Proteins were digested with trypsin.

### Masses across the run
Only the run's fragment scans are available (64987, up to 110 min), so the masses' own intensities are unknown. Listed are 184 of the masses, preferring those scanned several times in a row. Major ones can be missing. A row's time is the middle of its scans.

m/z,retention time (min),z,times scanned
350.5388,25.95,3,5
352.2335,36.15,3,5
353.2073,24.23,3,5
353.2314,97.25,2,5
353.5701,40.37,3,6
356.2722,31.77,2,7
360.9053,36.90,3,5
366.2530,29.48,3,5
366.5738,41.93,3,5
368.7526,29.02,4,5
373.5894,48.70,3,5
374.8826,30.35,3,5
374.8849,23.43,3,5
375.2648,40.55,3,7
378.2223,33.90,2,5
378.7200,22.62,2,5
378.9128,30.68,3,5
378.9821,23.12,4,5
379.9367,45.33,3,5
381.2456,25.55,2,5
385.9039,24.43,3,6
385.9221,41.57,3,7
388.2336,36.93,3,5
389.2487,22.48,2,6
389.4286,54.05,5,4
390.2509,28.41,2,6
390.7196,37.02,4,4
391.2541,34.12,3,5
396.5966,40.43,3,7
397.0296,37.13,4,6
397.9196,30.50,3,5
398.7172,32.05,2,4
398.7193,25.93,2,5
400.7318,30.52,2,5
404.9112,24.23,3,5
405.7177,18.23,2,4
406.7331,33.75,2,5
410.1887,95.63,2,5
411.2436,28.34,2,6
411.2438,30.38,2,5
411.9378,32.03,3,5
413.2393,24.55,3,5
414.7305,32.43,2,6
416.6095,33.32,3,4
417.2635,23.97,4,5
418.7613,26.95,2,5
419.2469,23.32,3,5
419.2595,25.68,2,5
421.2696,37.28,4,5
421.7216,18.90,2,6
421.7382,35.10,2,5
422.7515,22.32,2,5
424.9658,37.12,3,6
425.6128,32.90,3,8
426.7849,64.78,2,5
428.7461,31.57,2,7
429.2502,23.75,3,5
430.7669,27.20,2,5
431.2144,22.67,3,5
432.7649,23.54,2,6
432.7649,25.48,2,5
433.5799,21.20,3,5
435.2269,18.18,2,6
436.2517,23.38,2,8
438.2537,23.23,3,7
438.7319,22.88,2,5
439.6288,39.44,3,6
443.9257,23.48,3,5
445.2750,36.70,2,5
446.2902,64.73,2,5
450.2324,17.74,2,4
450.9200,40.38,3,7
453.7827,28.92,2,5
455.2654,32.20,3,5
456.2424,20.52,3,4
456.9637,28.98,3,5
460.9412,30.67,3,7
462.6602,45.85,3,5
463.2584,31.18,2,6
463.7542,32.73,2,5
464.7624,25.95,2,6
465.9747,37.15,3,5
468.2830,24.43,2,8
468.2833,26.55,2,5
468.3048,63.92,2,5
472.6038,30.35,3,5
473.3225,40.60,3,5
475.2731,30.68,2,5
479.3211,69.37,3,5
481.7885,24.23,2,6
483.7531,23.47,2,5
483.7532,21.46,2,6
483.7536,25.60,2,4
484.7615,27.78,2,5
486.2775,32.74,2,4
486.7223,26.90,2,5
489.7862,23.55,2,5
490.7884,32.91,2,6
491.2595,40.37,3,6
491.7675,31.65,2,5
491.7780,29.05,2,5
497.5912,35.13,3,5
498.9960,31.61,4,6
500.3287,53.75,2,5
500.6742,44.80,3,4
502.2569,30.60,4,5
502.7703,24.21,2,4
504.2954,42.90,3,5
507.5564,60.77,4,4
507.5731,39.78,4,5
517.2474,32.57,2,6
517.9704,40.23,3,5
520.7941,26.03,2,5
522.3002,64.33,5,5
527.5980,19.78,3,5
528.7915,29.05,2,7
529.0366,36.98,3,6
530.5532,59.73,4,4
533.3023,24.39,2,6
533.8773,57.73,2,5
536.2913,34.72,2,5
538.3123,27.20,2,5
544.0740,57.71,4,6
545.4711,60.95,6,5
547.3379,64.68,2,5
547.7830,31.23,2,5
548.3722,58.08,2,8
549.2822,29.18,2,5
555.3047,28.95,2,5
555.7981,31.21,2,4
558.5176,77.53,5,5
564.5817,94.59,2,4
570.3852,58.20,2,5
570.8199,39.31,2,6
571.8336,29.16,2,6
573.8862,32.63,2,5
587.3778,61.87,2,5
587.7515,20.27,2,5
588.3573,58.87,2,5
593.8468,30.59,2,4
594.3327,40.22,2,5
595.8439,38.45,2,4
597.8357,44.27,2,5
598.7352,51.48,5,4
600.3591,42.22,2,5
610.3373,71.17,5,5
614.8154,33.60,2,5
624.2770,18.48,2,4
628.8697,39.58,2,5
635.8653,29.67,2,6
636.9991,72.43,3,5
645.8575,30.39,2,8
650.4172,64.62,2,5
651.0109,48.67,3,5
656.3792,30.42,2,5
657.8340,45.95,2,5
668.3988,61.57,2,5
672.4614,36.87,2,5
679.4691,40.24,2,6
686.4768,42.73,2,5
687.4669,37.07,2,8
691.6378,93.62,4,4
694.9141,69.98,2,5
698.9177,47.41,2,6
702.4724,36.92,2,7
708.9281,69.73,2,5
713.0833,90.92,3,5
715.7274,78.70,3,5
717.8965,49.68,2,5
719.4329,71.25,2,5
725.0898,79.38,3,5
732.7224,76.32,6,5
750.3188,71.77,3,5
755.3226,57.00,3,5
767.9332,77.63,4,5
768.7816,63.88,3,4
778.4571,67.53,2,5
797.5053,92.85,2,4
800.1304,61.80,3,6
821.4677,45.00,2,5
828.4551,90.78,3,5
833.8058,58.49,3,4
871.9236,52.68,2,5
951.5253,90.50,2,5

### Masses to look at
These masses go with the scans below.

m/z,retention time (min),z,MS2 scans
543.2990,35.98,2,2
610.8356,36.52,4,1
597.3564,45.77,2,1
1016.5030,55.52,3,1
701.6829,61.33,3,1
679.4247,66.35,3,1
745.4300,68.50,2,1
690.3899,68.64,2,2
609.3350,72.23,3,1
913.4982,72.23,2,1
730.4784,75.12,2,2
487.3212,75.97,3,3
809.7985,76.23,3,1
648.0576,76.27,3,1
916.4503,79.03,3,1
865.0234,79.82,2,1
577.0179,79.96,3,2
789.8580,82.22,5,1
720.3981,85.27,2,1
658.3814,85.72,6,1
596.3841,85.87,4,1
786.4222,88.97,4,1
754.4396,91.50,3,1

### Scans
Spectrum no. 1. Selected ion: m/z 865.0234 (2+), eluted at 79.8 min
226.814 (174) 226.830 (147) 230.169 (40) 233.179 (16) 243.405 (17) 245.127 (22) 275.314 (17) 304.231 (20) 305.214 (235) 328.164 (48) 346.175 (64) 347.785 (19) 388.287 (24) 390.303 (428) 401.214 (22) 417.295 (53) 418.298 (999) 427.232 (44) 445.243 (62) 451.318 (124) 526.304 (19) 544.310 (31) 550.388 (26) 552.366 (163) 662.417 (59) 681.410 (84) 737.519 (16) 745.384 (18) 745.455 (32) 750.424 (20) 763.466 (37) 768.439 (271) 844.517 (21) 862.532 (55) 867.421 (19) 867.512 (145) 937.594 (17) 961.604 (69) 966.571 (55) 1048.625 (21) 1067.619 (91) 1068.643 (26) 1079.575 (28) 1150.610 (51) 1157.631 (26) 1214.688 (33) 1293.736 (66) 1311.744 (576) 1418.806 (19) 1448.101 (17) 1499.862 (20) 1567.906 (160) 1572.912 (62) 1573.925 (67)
Peak annotations:
y(1)	451.318
y(2)	552.366
y(3)	681.410
y(4)	768.439
y(5)	867.512
y(6)	966.571
y(7)	1067.619
y(8)	1214.688
y(9)	1311.744
b(1)	418.298
b(3)	662.417
b(4)	763.466
b(5)	862.532
b(6)	961.604
b(7)	1048.625
y(4)-H2O	750.424
y(9)-H2O	1293.736
b(4)-H2O	745.455
b(5)-H2O	844.517
a(1)	390.303
internal PF	245.127
internal PFT-H2O	328.164
internal PFT	346.175
internal PFTV	445.243
internal PFTVV	544.310
tag ion	305.214
Peptide: [+304.2071]-IPFTVVSETK[+304.2071]
Match confidence: secure
Other candidates: none

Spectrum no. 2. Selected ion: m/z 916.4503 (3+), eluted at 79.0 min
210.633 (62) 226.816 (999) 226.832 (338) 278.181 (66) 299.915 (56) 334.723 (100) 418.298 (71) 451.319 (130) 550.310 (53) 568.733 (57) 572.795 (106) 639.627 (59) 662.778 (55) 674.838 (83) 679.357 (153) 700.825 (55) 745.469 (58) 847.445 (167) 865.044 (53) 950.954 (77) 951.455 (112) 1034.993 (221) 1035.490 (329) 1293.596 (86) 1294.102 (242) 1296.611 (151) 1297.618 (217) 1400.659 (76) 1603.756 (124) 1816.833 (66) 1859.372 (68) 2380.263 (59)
Peak annotations:
y(6)	847.445
y(13)	1603.756
y(17)++	1034.993
b(3)	550.310
b(4)	679.357
b(8)++	572.795
b(10)++	674.838
b(15)++	950.954
b(16)-NH3++	1035.490
b(15)++ isotope	951.455
Peptide: [+304.2071]-GSTEPRPDGFPPNEDWIEFPR
Match confidence: probable
Other candidates: none

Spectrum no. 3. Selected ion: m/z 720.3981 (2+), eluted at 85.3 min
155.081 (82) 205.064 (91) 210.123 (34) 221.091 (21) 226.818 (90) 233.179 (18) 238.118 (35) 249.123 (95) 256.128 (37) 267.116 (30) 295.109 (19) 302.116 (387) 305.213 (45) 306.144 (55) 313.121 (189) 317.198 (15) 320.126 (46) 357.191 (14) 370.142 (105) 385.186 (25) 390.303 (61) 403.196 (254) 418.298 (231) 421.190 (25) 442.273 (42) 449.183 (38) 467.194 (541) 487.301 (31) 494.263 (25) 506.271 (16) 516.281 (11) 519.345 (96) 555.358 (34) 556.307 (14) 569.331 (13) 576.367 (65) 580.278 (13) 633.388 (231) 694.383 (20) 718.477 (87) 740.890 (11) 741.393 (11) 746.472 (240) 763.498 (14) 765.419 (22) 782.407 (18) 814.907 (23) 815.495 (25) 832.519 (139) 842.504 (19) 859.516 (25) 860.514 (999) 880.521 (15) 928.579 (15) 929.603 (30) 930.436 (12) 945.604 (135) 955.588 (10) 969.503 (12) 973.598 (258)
Peak annotations:
y(2)	313.121
y(3)	370.142
y(4)	467.194
y(5)	580.278
b(1)	418.298
b(2)	519.345
b(3)	576.367
b(4)	633.388
b(5)	746.472
b(6)	860.514
b(7)	973.598
y(2)-CH4SO	249.123
y(2)-H2O	295.109
y(3)-CH4SO	306.144
y(4)-CH4SO	403.196
y(4)-H2O	449.183
y(5)-CH4SO	516.281
b(6)-H2O	842.504
b(7)-H2O	955.588
a(1)	390.303
a(5)	718.477
a(6)	832.519
a(7)	945.604
internal PG	155.081
internal GM[+15.9949]	205.064
internal PGM[+15.9949]	302.116
tag ion	305.213
Peptide: [+304.2071]-ITGGLNIPGM[+15.9949]F
Match confidence: secure
Other candidates: none

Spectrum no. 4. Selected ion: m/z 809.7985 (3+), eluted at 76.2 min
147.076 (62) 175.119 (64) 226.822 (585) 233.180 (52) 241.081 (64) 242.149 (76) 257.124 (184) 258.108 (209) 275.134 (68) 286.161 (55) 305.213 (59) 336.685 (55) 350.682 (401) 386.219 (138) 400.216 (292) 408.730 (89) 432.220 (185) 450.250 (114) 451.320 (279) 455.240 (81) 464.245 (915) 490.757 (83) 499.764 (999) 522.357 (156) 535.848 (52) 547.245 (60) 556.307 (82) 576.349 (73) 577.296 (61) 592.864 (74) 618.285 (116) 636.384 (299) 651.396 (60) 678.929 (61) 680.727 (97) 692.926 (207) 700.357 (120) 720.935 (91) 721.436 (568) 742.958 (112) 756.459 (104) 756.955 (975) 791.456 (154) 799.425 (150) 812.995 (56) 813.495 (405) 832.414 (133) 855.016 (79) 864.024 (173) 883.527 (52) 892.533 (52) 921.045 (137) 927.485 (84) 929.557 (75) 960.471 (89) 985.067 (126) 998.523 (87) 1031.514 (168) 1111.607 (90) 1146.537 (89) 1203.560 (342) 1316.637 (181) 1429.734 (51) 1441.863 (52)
Peak annotations:
y(1)	147.076
y(2)	275.134
b(4)++	535.848
b(5)++	592.864
b(6)++	636.384
b(7)++	692.926
b(8)	1441.863
b(8)++	721.436
b(9)++	756.955
b(10)++	813.495
b(11)++	864.024
b(12)++	892.533
b(13)++	921.045
b(14)++	985.067
y(2)-H2O	257.124
y(2)-NH3	258.108
b(11)-H2O++	855.016
b(12)-H2O++	883.527
internal LGA	242.149
tag ion	305.213
Peptide: [+304.2071]-K[+304.2071]GYINSLGALTGGQALQQ
Match confidence: secure
Other candidates: none

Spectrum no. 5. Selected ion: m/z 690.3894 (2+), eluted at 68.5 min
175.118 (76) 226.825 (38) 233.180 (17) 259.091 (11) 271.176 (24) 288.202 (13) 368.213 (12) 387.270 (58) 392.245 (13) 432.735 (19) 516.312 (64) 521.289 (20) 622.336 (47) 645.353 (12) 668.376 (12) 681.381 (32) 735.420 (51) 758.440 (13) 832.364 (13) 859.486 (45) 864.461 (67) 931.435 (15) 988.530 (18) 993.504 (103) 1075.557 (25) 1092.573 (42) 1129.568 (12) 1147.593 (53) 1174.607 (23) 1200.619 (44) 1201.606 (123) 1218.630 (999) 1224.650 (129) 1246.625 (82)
Peak annotations:
y(1)	175.118
y(2)	288.202
y(3)	387.270
y(4)	516.312
y(5)	645.353
y(6)	758.440
y(7)	859.486
y(8)	988.530
b(1)	392.245
b(2)	521.289
b(3)	622.336
b(4)	735.420
b(5)	864.461
b(6)	993.504
b(7)	1092.573
y(2)-NH3	271.176
parent-H2O++	681.381
Peptide: [+304.2071]-SETLEEVLR
Match confidence: secure
Other candidates: none

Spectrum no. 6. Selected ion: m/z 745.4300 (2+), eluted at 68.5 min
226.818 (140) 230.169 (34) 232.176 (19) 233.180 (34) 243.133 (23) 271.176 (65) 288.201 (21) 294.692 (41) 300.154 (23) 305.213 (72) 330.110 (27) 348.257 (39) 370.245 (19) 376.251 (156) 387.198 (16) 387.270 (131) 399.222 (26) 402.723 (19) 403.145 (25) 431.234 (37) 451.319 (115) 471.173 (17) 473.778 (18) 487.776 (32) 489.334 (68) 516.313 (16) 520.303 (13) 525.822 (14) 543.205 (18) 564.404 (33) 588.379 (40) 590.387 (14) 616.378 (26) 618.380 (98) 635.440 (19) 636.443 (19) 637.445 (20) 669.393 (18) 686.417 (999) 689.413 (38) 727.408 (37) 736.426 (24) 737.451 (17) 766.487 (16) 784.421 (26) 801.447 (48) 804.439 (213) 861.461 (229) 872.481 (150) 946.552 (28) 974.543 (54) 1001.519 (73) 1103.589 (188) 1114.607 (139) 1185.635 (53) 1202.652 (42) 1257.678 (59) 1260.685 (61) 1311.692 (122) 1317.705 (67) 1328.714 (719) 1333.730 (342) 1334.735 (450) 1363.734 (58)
Peak annotations:
y(2)	288.201
y(3)	387.270
y(4)	516.313
y(6)	686.417
y(7)	801.447
y(8)	872.481
y(9)	1001.519
y(10)	1114.607
b(1)	376.251
b(2)	489.334
b(3)	618.380
b(4)	689.413
b(5)	804.439
b(6)	861.461
b(7)	974.543
b(8)	1103.589
b(9)	1202.652
y(2)-NH3	271.176
y(3)-NH3	370.245
y(6)-NH3	669.393
y(7)-NH3	784.421
a(1)	348.257
a(3)	590.387
a(7)	946.552
parent-H2O++	736.426
internal LE	243.133
internal GIE	300.154
internal GIEV	399.222
tag ion	305.213
Peptide: [+304.2071]-ALEADGIEVIR
Match confidence: secure
Other candidates: none

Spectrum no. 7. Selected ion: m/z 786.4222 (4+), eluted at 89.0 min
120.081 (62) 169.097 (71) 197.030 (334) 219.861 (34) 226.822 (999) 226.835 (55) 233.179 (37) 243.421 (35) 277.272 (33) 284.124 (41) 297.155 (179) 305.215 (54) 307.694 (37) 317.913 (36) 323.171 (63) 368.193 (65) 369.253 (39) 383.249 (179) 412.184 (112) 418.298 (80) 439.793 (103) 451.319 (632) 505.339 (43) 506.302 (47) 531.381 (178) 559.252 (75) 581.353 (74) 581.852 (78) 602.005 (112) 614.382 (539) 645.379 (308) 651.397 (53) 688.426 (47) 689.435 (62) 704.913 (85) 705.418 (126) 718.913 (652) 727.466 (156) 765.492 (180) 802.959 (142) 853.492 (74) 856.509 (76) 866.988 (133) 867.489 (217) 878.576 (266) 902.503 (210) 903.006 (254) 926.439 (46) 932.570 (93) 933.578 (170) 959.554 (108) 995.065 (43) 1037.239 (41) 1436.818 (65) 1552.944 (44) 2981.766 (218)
Peak annotations: no ion series assigned
Peptide: unidentified

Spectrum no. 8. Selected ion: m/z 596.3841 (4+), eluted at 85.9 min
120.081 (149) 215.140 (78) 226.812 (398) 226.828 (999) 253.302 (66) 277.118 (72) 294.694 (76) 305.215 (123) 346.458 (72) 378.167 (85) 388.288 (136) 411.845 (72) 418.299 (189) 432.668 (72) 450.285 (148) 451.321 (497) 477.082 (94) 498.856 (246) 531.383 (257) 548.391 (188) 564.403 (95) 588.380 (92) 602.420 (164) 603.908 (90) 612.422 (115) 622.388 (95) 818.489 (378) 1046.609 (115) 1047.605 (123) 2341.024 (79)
Peak annotations:
y(1)	451.321
y(3)++	498.856
y(4)++	548.391
y(5)++	612.422
b(1)	418.299
b(2)	531.383
b(3)	602.420
b(5)	818.489
b(7)	1046.609
y(5)-NH3++	603.908
tag ion	305.215
b(7) isotope	1047.605
Peptide: [+304.2071]-LLATDIDLQVLK[+304.2071]K[+304.2071]
Match confidence: secure
Other candidates: none

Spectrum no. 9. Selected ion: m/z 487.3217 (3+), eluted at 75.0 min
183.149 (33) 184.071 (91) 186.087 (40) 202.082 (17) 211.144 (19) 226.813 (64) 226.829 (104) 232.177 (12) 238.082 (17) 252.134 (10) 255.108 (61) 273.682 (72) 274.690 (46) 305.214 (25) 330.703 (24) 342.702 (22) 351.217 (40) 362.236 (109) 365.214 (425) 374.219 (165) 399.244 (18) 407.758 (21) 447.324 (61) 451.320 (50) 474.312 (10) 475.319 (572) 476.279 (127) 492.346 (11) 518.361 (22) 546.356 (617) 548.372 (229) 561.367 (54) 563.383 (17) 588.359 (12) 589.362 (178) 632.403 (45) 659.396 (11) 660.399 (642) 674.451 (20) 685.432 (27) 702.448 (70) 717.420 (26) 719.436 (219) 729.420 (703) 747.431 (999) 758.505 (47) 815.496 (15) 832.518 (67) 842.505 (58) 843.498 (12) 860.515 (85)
Peak annotations:
y(1)	451.320
y(2)	548.372
y(2)++	274.690
y(4)	758.505
b(1)	362.236
b(2)	476.279
b(3)	589.362
b(4)	702.448
a(3)	561.367
a(4)	674.451
tag ion	305.214
Peptide: [+304.2071]-GNLIPLPK[+304.2071]
Match confidence: probable
Other candidates: none

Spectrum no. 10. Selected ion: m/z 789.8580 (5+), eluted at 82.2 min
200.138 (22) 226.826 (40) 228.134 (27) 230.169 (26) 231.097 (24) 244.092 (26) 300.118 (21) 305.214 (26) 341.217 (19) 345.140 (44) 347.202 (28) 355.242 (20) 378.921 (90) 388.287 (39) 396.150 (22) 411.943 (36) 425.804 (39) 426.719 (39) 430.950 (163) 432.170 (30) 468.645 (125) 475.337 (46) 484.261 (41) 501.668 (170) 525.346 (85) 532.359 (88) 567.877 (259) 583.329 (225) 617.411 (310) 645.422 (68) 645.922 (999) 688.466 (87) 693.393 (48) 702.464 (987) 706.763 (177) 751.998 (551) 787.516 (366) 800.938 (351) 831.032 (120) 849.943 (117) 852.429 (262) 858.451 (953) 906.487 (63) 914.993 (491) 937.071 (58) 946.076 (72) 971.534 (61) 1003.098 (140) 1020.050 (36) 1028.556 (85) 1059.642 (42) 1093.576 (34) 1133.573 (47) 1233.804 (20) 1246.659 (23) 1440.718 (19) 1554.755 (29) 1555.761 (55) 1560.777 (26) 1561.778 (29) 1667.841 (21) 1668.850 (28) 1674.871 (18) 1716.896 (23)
Peak annotations:
y(3)	347.202
y(4)	484.261
y(5)	583.329
y(8)	852.429
y(8)++	426.719
y(10)++	693.393
y(13)++	800.938
b(2)++	425.804
b(3)++	475.337
b(4)++	532.359
b(5)++	567.877
b(6)	1233.804
b(6)++	617.411
b(7)++	645.922
b(8)++	702.464
b(9)++	751.998
b(10)++	787.516
b(11)++	831.032
b(13)++	946.076
b(14)++	1003.098
b(15)++	1059.642
b(13)-H2O++	937.071
internal NL-CO	200.138
internal NL	228.134
internal TE	231.097
internal EN	244.092
internal NLI	341.217
internal TEN	345.140
internal STEN	432.170
tag ion	305.214
Peptide: [+304.2071]-LK[+304.2071]VNAVGLVASTENLINGSATK[+304.2071]PGDVHTAR
Match confidence: secure
Other candidates: none

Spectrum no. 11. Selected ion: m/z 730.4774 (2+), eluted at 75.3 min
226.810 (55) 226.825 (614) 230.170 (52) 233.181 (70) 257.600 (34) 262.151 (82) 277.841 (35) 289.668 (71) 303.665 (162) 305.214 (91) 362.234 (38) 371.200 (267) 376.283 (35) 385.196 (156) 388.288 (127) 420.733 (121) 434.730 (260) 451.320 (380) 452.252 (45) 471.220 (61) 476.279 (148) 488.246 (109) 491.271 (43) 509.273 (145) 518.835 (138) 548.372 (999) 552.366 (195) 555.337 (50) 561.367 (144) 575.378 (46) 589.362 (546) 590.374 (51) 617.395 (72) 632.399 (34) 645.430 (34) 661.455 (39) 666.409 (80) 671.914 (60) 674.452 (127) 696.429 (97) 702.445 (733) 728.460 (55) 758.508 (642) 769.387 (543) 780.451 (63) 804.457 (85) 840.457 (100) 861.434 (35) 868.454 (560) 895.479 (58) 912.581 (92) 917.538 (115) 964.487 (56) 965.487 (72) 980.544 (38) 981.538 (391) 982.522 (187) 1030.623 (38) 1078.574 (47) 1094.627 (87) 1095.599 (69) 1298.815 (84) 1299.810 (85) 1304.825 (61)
Same neutral mass as scan 9, in a different charge state and at about the same time. Recurring here: scan 9's b(1), b(2), b(3), b(4), y(1), y(2) and y(4).
Peak annotations:
y(1)	451.320
y(2)	548.372
y(3)	661.455
y(4)	758.508
b(1)	362.234
b(2)	476.279
b(3)	589.362
b(4)	702.445
b(6)	912.581
a(3)	561.367
a(4)	674.452
tag ion	305.214
Peptide: [+304.2071]-GNLIPLPK[+304.2071]
Match confidence: secure
Other candidates: none
Another precursor seems to contribute: [+304.2071]-M[+15.9949]GPYVLIISDNNTK[+304.2071] (3+), giving b(2) 509.273, y(2) 552.366, y(3) 666.409, b(4) 769.387, y(4) 780.451, b(5) 868.454, y(5) 895.479, b(6) 981.538, b(7) 1094.627, y(7) 1095.599

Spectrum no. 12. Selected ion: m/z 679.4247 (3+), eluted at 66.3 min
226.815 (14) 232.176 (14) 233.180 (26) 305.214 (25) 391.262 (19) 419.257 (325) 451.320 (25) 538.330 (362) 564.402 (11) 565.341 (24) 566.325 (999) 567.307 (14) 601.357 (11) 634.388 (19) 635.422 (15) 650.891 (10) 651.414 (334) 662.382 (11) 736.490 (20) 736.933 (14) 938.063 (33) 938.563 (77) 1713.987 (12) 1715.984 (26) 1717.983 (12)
Peak annotations:
y(1)	451.320
y(2)	564.402
y(4)	736.490
b(2)	567.307
b(5)++	601.357
b(6)++	650.891
b(8)++	736.933
tag ion	305.214
Peptide: [+304.2071]-FDK[+304.2071]TTVTALK[+304.2071]
Match confidence: probable
Other candidates: none

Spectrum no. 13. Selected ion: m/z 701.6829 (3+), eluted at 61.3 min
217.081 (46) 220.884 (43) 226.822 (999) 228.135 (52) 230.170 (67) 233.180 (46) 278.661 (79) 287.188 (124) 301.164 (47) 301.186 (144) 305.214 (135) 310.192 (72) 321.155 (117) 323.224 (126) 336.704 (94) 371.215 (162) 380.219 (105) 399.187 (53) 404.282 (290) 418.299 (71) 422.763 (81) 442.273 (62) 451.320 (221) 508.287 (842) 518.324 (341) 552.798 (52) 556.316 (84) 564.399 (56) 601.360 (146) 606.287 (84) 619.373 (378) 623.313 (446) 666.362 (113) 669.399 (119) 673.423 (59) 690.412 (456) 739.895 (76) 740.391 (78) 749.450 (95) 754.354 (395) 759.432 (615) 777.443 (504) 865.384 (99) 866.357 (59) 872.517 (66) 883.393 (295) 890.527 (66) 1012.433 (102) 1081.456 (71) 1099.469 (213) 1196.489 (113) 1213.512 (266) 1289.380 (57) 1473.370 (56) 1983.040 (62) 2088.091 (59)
Peak annotations:
y(4)	508.287
y(5)	623.313
y(6)	754.354
y(7)	883.393
y(8)	1012.433
y(9)	1099.469
y(10)	1213.512
b(1)	404.282
b(2)	518.324
b(3)	619.373
b(4)	690.412
b(5)	777.443
b(6)	890.527
y(2)-NH3	321.155
y(5)-NH3	606.287
y(7)-H2O	865.384
y(9)-H2O	1081.456
y(10)-NH3	1196.489
b(3)-H2O	601.360
b(5)-H2O	759.432
b(6)-H2O	872.517
a(5)	749.450
internal SE	217.081
internal LN	228.135
tag ion	305.214
Peptide: [+304.2071]-VNTASLNSEEMN[+0.9840]GLYR
Match confidence: secure
Other candidates: none

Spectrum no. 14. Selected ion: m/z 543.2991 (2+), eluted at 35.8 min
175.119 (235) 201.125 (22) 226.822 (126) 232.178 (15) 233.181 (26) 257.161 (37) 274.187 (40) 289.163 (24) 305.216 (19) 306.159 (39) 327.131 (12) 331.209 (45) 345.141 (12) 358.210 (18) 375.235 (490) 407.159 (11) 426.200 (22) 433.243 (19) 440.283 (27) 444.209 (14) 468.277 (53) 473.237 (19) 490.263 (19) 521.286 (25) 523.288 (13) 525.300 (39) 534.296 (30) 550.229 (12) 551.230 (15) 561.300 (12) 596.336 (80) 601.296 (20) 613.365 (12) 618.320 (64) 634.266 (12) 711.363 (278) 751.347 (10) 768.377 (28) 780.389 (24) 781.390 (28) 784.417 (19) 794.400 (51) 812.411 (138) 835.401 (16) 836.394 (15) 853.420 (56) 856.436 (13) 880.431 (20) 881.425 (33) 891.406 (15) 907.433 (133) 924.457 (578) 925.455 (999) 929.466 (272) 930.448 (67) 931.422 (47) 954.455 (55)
Peak annotations:
y(1)	175.119
y(2)	274.187
y(3)	375.235
y(4)	490.263
y(5)	561.300
y(6)	618.320
b(1)	468.277
b(2)	525.300
b(3)	596.336
b(4)	711.363
b(5)	812.411
y(2)-NH3	257.161
y(3)-NH3	358.210
y(4)-NH3	473.237
y(6)-NH3	601.296
b(5)-H2O	794.400
a(1)	440.283
a(5)	784.417
parent-H2O++	534.296
internal GADT	345.141
tag ion	305.216
Peptide: [+304.2071]-YGADTVR
Match confidence: secure
Other candidates: none

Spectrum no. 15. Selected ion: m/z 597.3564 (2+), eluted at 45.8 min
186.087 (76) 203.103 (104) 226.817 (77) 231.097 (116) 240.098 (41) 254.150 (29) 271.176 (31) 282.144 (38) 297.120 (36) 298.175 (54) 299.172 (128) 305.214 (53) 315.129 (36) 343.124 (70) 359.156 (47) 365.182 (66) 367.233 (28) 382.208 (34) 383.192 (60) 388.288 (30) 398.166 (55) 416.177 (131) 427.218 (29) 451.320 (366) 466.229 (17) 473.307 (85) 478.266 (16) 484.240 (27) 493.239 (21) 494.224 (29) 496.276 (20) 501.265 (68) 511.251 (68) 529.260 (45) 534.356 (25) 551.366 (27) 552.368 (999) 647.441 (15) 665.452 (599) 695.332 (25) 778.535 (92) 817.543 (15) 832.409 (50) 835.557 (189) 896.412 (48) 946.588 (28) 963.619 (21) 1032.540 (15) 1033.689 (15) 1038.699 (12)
Peak annotations:
y(1)	451.320
y(2)	552.368
y(3)	665.452
y(4)	778.535
y(5)	835.557
y(6)	963.619
b(2)	231.097
b(3)	359.156
b(4)	416.177
b(5)	529.260
y(2)-H2O	534.356
y(3)-H2O	647.441
y(5)-H2O	817.543
y(6)-NH3	946.588
y(6)-H2O++	473.307
b(4)-H2O	398.166
b(5)-H2O	511.251
a(2)	203.103
a(5)	501.265
internal QG	186.087
internal EQG-H2O	297.120
internal QGL	299.172
internal EQG	315.129
tag ion	305.214
Peptide: TEQGLITK[+304.2071]
Match confidence: secure
Other candidates: none

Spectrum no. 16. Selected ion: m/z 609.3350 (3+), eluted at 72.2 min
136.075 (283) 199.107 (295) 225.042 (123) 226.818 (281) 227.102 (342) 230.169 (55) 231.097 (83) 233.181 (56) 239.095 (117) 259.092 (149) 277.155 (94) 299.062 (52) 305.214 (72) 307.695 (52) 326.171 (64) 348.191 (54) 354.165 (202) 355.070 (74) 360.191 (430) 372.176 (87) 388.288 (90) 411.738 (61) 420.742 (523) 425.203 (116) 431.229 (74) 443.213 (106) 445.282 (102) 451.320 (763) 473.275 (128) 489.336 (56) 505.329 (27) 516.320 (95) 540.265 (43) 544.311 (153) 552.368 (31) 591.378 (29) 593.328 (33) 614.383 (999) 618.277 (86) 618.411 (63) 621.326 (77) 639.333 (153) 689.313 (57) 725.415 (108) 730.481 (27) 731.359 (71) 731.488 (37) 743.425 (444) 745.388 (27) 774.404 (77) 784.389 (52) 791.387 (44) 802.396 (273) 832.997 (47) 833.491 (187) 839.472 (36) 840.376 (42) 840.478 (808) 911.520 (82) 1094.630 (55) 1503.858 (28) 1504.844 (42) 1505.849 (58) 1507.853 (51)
Peak annotations:
y(1)	451.320
y(2)	614.383
y(2)++	307.695
y(3)	743.425
y(4)	840.478
y(4)++	420.742
y(5)	911.520
b(2)	259.092
b(3)	372.176
b(4)	443.213
b(5)	540.265
b(6)	639.333
b(7)	802.396
y(3)-H2O	725.415
y(4)-H2O++	411.738
b(3)-H2O	354.165
b(4)-H2O	425.203
b(6)-H2O	621.326
b(7)-H2O	784.389
a(2)	231.097
a(7)	774.404
internal PE-CO	199.107
internal PE	227.102
internal YL	277.155
internal YLA	348.191
internal PVY	360.191
internal APVY	431.229
internal PVYL	473.275
internal PVYLA	544.311
Y immonium	136.075
tag ion	305.214
Peptide: EEIAPVYLAPEYK[+304.2071]
Match confidence: secure
Other candidates: none

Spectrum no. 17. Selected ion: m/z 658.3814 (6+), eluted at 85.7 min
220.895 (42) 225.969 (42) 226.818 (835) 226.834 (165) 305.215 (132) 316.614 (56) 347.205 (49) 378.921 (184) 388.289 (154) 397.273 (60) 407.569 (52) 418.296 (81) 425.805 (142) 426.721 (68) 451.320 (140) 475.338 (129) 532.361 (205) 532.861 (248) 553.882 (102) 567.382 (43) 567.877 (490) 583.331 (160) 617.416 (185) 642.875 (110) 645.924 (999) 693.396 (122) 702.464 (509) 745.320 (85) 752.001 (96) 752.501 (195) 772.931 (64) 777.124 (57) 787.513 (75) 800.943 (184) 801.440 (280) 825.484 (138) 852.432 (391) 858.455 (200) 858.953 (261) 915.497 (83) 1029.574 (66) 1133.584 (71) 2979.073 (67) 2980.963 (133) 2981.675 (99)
The same neutral mass as scan 10, at another charge, but 4 min later. The peaks in common include that scan's b(9)++, b(10)++, y(3), y(5), y(8), y(8)++, y(10)++ and y(13)++.
Peak annotations:
y(3)	347.205
y(5)	583.331
y(8)	852.432
y(8)++	426.721
y(9)++	642.875
y(10)++	693.396
y(13)++	800.943
b(1)	418.296
b(2)++	425.805
b(3)++	475.338
b(4)++	532.361
b(5)++	567.877
b(6)++	617.416
b(7)++	645.924
b(8)++	702.464
b(9)++	752.001
b(10)++	787.513
tag ion	305.215
b(4)++ isotope	532.861
y(13)++ isotope	801.440
Peptide: [+304.2071]-LK[+304.2071]VNAVGLVASTENLINGSATK[+304.2071]PGDVHTAR
Match confidence: secure
Other candidates: none

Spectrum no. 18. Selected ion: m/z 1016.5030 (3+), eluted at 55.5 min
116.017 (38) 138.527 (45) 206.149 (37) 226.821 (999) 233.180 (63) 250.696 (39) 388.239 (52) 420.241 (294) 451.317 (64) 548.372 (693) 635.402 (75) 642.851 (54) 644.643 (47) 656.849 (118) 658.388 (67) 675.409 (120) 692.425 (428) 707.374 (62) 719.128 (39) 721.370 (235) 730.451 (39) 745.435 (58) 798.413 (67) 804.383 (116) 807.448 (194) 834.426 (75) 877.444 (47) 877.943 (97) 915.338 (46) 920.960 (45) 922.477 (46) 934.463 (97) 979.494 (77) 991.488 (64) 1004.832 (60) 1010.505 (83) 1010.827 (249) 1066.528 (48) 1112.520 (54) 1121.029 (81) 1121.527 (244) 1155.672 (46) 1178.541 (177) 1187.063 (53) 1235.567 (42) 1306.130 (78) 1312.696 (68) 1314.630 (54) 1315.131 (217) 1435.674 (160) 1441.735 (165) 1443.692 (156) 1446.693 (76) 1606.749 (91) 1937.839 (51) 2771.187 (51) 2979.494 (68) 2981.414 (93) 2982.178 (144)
Peak annotations:
y(1)	451.317
y(2)	548.372
y(3)	635.402
y(4)	692.425
y(5)	807.448
y(6)	922.477
y(7)	979.494
y(8)	1066.528
y(14)	1606.749
y(23)++	1314.630
b(1)	420.241
b(3)	675.409
b(9)	1312.696
b(9)++	656.849
b(10)	1441.735
b(10)++	721.370
b(12)++	798.413
b(14)++	877.444
b(15)++	934.463
b(16)++	991.488
b(19)++	1121.029
b(20)++	1178.541
y(12)-NH3	1435.674
y(23)-NH3++	1306.130
b(3)-NH3	658.388
b(19)-NH3++	1112.520
parent-H2O+++	1010.505
parent-NH3+++	1010.827
b(14)++ isotope	877.943
Peptide: [+304.2071]-DVRPPAGWEEPGASNNSGDN[+0.9840]GSPK[+304.2071]
Match confidence: secure
Other candidates: none

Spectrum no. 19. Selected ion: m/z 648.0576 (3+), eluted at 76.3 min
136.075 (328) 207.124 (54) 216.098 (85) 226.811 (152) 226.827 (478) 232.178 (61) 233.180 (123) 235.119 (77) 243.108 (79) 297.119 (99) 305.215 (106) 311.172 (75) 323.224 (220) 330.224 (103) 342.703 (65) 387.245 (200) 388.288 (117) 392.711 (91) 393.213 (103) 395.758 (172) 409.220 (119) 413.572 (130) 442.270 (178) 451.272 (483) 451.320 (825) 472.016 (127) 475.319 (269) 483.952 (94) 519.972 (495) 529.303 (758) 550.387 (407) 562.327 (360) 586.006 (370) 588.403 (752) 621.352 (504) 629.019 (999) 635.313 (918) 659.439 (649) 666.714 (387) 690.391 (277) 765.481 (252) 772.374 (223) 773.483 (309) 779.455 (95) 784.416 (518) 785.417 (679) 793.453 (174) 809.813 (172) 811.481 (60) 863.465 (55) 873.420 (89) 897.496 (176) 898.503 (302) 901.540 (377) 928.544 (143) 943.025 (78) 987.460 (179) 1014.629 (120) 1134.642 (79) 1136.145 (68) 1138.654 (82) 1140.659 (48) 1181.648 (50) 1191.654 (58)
Peak annotations:
y(1)	451.320
y(2)	550.387
y(4)	765.481
y(5)	928.544
b(2)	475.319
b(3)	588.403
b(4)	659.439
b(5)	773.483
b(6)	901.540
b(7)	1014.629
Y immonium	136.075
tag ion	305.215
Peptide: [+304.2071]-GLLANQLYSQVK[+304.2071]
Match confidence: secure
Other candidates: none

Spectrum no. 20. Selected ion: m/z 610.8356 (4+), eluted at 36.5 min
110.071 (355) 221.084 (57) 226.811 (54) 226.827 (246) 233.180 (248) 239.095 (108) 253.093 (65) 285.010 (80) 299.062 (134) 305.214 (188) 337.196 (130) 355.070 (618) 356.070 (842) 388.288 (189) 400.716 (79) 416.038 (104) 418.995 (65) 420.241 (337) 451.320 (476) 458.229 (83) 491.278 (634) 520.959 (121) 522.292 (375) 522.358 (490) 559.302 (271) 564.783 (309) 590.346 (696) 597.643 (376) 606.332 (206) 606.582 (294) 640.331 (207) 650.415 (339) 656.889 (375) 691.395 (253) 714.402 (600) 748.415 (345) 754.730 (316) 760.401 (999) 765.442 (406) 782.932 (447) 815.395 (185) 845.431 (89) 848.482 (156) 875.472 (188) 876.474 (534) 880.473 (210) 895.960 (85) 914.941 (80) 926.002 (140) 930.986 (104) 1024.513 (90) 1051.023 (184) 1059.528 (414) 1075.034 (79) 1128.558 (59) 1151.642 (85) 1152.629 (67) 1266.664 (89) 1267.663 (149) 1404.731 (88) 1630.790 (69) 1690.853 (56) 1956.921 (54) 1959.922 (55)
Peak annotations:
y(1)	451.320
y(2)	522.358
y(3)	650.415
y(4)	765.442
y(5)	880.473
y(6)++	656.889
y(7)++	714.402
y(8)++	782.932
y(8)+++	522.292
y(10)++	875.472
y(11)++	926.002
b(1)	420.241
b(2)	491.278
b(3)	590.346
b(4)	691.395
b(5)	748.415
b(6)	876.474
b(8)	1128.558
b(8)++	564.783
b(9)+++	520.959
b(10)+++	559.302
b(11)++	895.960
b(11)+++	597.643
b(12)+++	640.331
a(6)	848.482
parent-H2O++++	606.332
parent-NH3++++	606.582
internal HD	253.093
H immonium	110.071
tag ion	305.214
Peptide: [+304.2071]-DAVTGQHDK[+304.2071]DDQAK[+304.2071]
Match confidence: secure
Other candidates: none

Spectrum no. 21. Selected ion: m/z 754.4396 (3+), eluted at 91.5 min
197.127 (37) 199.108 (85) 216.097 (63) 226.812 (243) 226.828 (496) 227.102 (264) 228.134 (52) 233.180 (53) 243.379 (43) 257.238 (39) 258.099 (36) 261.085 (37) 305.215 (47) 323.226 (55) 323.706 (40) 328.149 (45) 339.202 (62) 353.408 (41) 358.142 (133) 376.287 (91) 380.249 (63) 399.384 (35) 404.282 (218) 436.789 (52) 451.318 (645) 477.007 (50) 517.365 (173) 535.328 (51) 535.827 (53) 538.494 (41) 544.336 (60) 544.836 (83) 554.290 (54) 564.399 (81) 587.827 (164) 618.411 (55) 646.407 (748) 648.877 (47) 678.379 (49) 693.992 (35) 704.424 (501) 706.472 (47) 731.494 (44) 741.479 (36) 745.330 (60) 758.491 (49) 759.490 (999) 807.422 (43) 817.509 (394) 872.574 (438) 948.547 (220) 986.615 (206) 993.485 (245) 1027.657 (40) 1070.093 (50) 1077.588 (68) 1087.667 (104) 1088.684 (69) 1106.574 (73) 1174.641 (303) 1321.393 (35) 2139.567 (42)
Peak annotations:
y(1)	451.318
y(4)	704.424
y(5)	817.509
y(6)	948.547
y(7)	1077.588
y(8)	1174.641
y(8)++	587.827
b(1)	404.282
b(2)	517.365
b(3)	646.407
b(4)	759.490
b(5)	872.574
b(6)	986.615
b(7)	1087.667
b(4)-H2O	741.479
a(1)	376.287
a(3)	618.411
a(4)	731.494
internal TP	199.108
internal NT	216.097
internal PE	227.102
internal IN	228.134
internal TPE	328.149
internal PEM	358.142
tag ion	305.215
Peptide: [+304.2071]-VLELINTPEMLN[-17.0265]GVK[+304.2071]
Match confidence: favoured
Other candidates: none

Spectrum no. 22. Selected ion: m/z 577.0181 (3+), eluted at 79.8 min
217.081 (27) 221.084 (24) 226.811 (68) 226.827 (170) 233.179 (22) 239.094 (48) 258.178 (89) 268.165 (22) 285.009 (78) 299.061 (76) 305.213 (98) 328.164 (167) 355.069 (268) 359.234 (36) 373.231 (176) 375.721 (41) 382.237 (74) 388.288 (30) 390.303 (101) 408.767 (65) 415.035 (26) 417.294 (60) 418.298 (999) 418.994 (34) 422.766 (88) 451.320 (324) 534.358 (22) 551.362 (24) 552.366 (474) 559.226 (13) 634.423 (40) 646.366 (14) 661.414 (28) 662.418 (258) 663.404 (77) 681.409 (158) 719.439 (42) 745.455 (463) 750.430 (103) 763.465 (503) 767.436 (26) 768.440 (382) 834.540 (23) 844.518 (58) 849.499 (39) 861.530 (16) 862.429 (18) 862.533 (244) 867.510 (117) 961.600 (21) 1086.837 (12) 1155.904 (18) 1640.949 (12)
Same neutral mass as scan 1, at another charge and at about the same time. Shared peaks include that scan's b(4), b(5), b(6), y(1), y(2), y(3), y(4) and y(5).
Peak annotations:
y(1)	451.320
y(2)	552.366
y(3)	681.409
y(4)	768.440
y(5)	867.510
b(1)	418.298
b(3)	662.418
b(4)	763.465
b(5)	862.533
b(6)	961.600
y(2)-H2O	534.358
y(3)-H2O	663.404
y(4)-H2O	750.430
y(4)-H2O++	375.721
y(5)-H2O	849.499
b(4)-H2O	745.455
b(5)-H2O	844.518
a(1)	390.303
a(3)	634.423
a(5)	834.540
internal SE	217.081
tag ion	305.213
Peptide: [+304.2071]-IPFTVVSETK[+304.2071]
Match confidence: secure
Other candidates: none

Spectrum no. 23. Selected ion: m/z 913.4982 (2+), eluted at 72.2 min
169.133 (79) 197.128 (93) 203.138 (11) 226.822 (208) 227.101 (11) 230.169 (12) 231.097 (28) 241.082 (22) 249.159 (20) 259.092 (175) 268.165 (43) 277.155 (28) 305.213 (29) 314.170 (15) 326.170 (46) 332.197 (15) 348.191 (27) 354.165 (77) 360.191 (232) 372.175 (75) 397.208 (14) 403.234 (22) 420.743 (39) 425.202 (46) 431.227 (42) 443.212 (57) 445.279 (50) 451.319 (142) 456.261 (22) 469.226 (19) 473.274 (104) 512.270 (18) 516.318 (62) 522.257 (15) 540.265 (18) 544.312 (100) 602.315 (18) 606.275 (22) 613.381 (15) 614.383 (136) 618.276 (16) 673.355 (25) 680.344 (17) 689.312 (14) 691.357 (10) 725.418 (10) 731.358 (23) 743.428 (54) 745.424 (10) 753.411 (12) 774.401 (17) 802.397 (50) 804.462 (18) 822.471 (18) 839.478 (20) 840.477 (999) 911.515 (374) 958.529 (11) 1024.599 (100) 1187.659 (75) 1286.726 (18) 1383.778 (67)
The same neutral mass as scan 16, in a different charge state and at about the same time. Shared peaks include that scan's b(4), b(5), b(7), y(1), y(2), y(3), y(4) and y(5).
Peak annotations:
y(1)	451.319
y(2)	614.383
y(3)	743.428
y(4)	840.477
y(5)	911.515
y(6)	1024.599
y(7)	1187.659
y(8)	1286.726
y(9)	1383.778
b(2)	259.092
b(3)	372.175
b(4)	443.212
b(5)	540.265
b(7)	802.397
y(3)-H2O	725.418
y(4)-H2O	822.471
b(2)-H2O	241.082
b(3)-H2O	354.165
b(4)-H2O	425.202
b(5)-H2O	522.257
a(2)	231.097
a(5)	512.270
a(7)	774.401
internal PV-CO	169.133
internal PV	197.128
internal PE	227.101
internal YL-CO	249.159
internal APV	268.165
internal YL	277.155
internal EIA	314.170
internal YLA	348.191
internal PVY	360.191
internal APVY	431.227
internal PVYL	473.274
internal PVYLA	544.312
tag ion	305.213
Peptide: EEIAPVYLAPEYK[+304.2071]
Match confidence: secure
Other candidates: none

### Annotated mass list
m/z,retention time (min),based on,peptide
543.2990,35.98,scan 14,[+304.2071]-YGADTVR
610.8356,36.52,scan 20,[+304.2071]-DAVTGQHDK[+304.2071]DDQAK[+304.2071]
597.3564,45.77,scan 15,TEQGLITK[+304.2071]
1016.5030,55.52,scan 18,[+304.2071]-DVRPPAGWEEPGASNNSGDN[+0.9840]GSPK[+304.2071]
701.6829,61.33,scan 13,[+304.2071]-VNTASLNSEEMN[+0.9840]GLYR
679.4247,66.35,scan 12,[+304.2071]-FDK[+304.2071]TTVTALK[+304.2071]
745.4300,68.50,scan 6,[+304.2071]-ALEADGIEVIR
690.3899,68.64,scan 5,[+304.2071]-SETLEEVLR
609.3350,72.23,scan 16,EEIAPVYLAPEYK[+304.2071]
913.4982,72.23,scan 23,EEIAPVYLAPEYK[+304.2071]
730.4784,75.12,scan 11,[+304.2071]-GNLIPLPK[+304.2071]
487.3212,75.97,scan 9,[+304.2071]-GNLIPLPK[+304.2071]
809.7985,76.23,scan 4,[+304.2071]-K[+304.2071]GYINSLGALTGGQALQQ
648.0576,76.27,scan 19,[+304.2071]-GLLANQLYSQVK[+304.2071]
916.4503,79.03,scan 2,[+304.2071]-GSTEPRPDGFPPNEDWIEFPR
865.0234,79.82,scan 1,[+304.2071]-IPFTVVSETK[+304.2071]
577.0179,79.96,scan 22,[+304.2071]-IPFTVVSETK[+304.2071]
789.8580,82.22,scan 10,[+304.2071]-LK[+304.2071]VNAVGLVASTENLINGSATK[+304.2071]PGDVHTAR
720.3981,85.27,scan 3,[+304.2071]-ITGGLNIPGM[+15.9949]F
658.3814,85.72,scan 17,[+304.2071]-LK[+304.2071]VNAVGLVASTENLINGSATK[+304.2071]PGDVHTAR
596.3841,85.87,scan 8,[+304.2071]-LLATDIDLQVLK[+304.2071]K[+304.2071]
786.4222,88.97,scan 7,unknown
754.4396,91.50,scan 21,[+304.2071]-VLELINTPEMLN[-17.0265]GVK[+304.2071] (uncertain)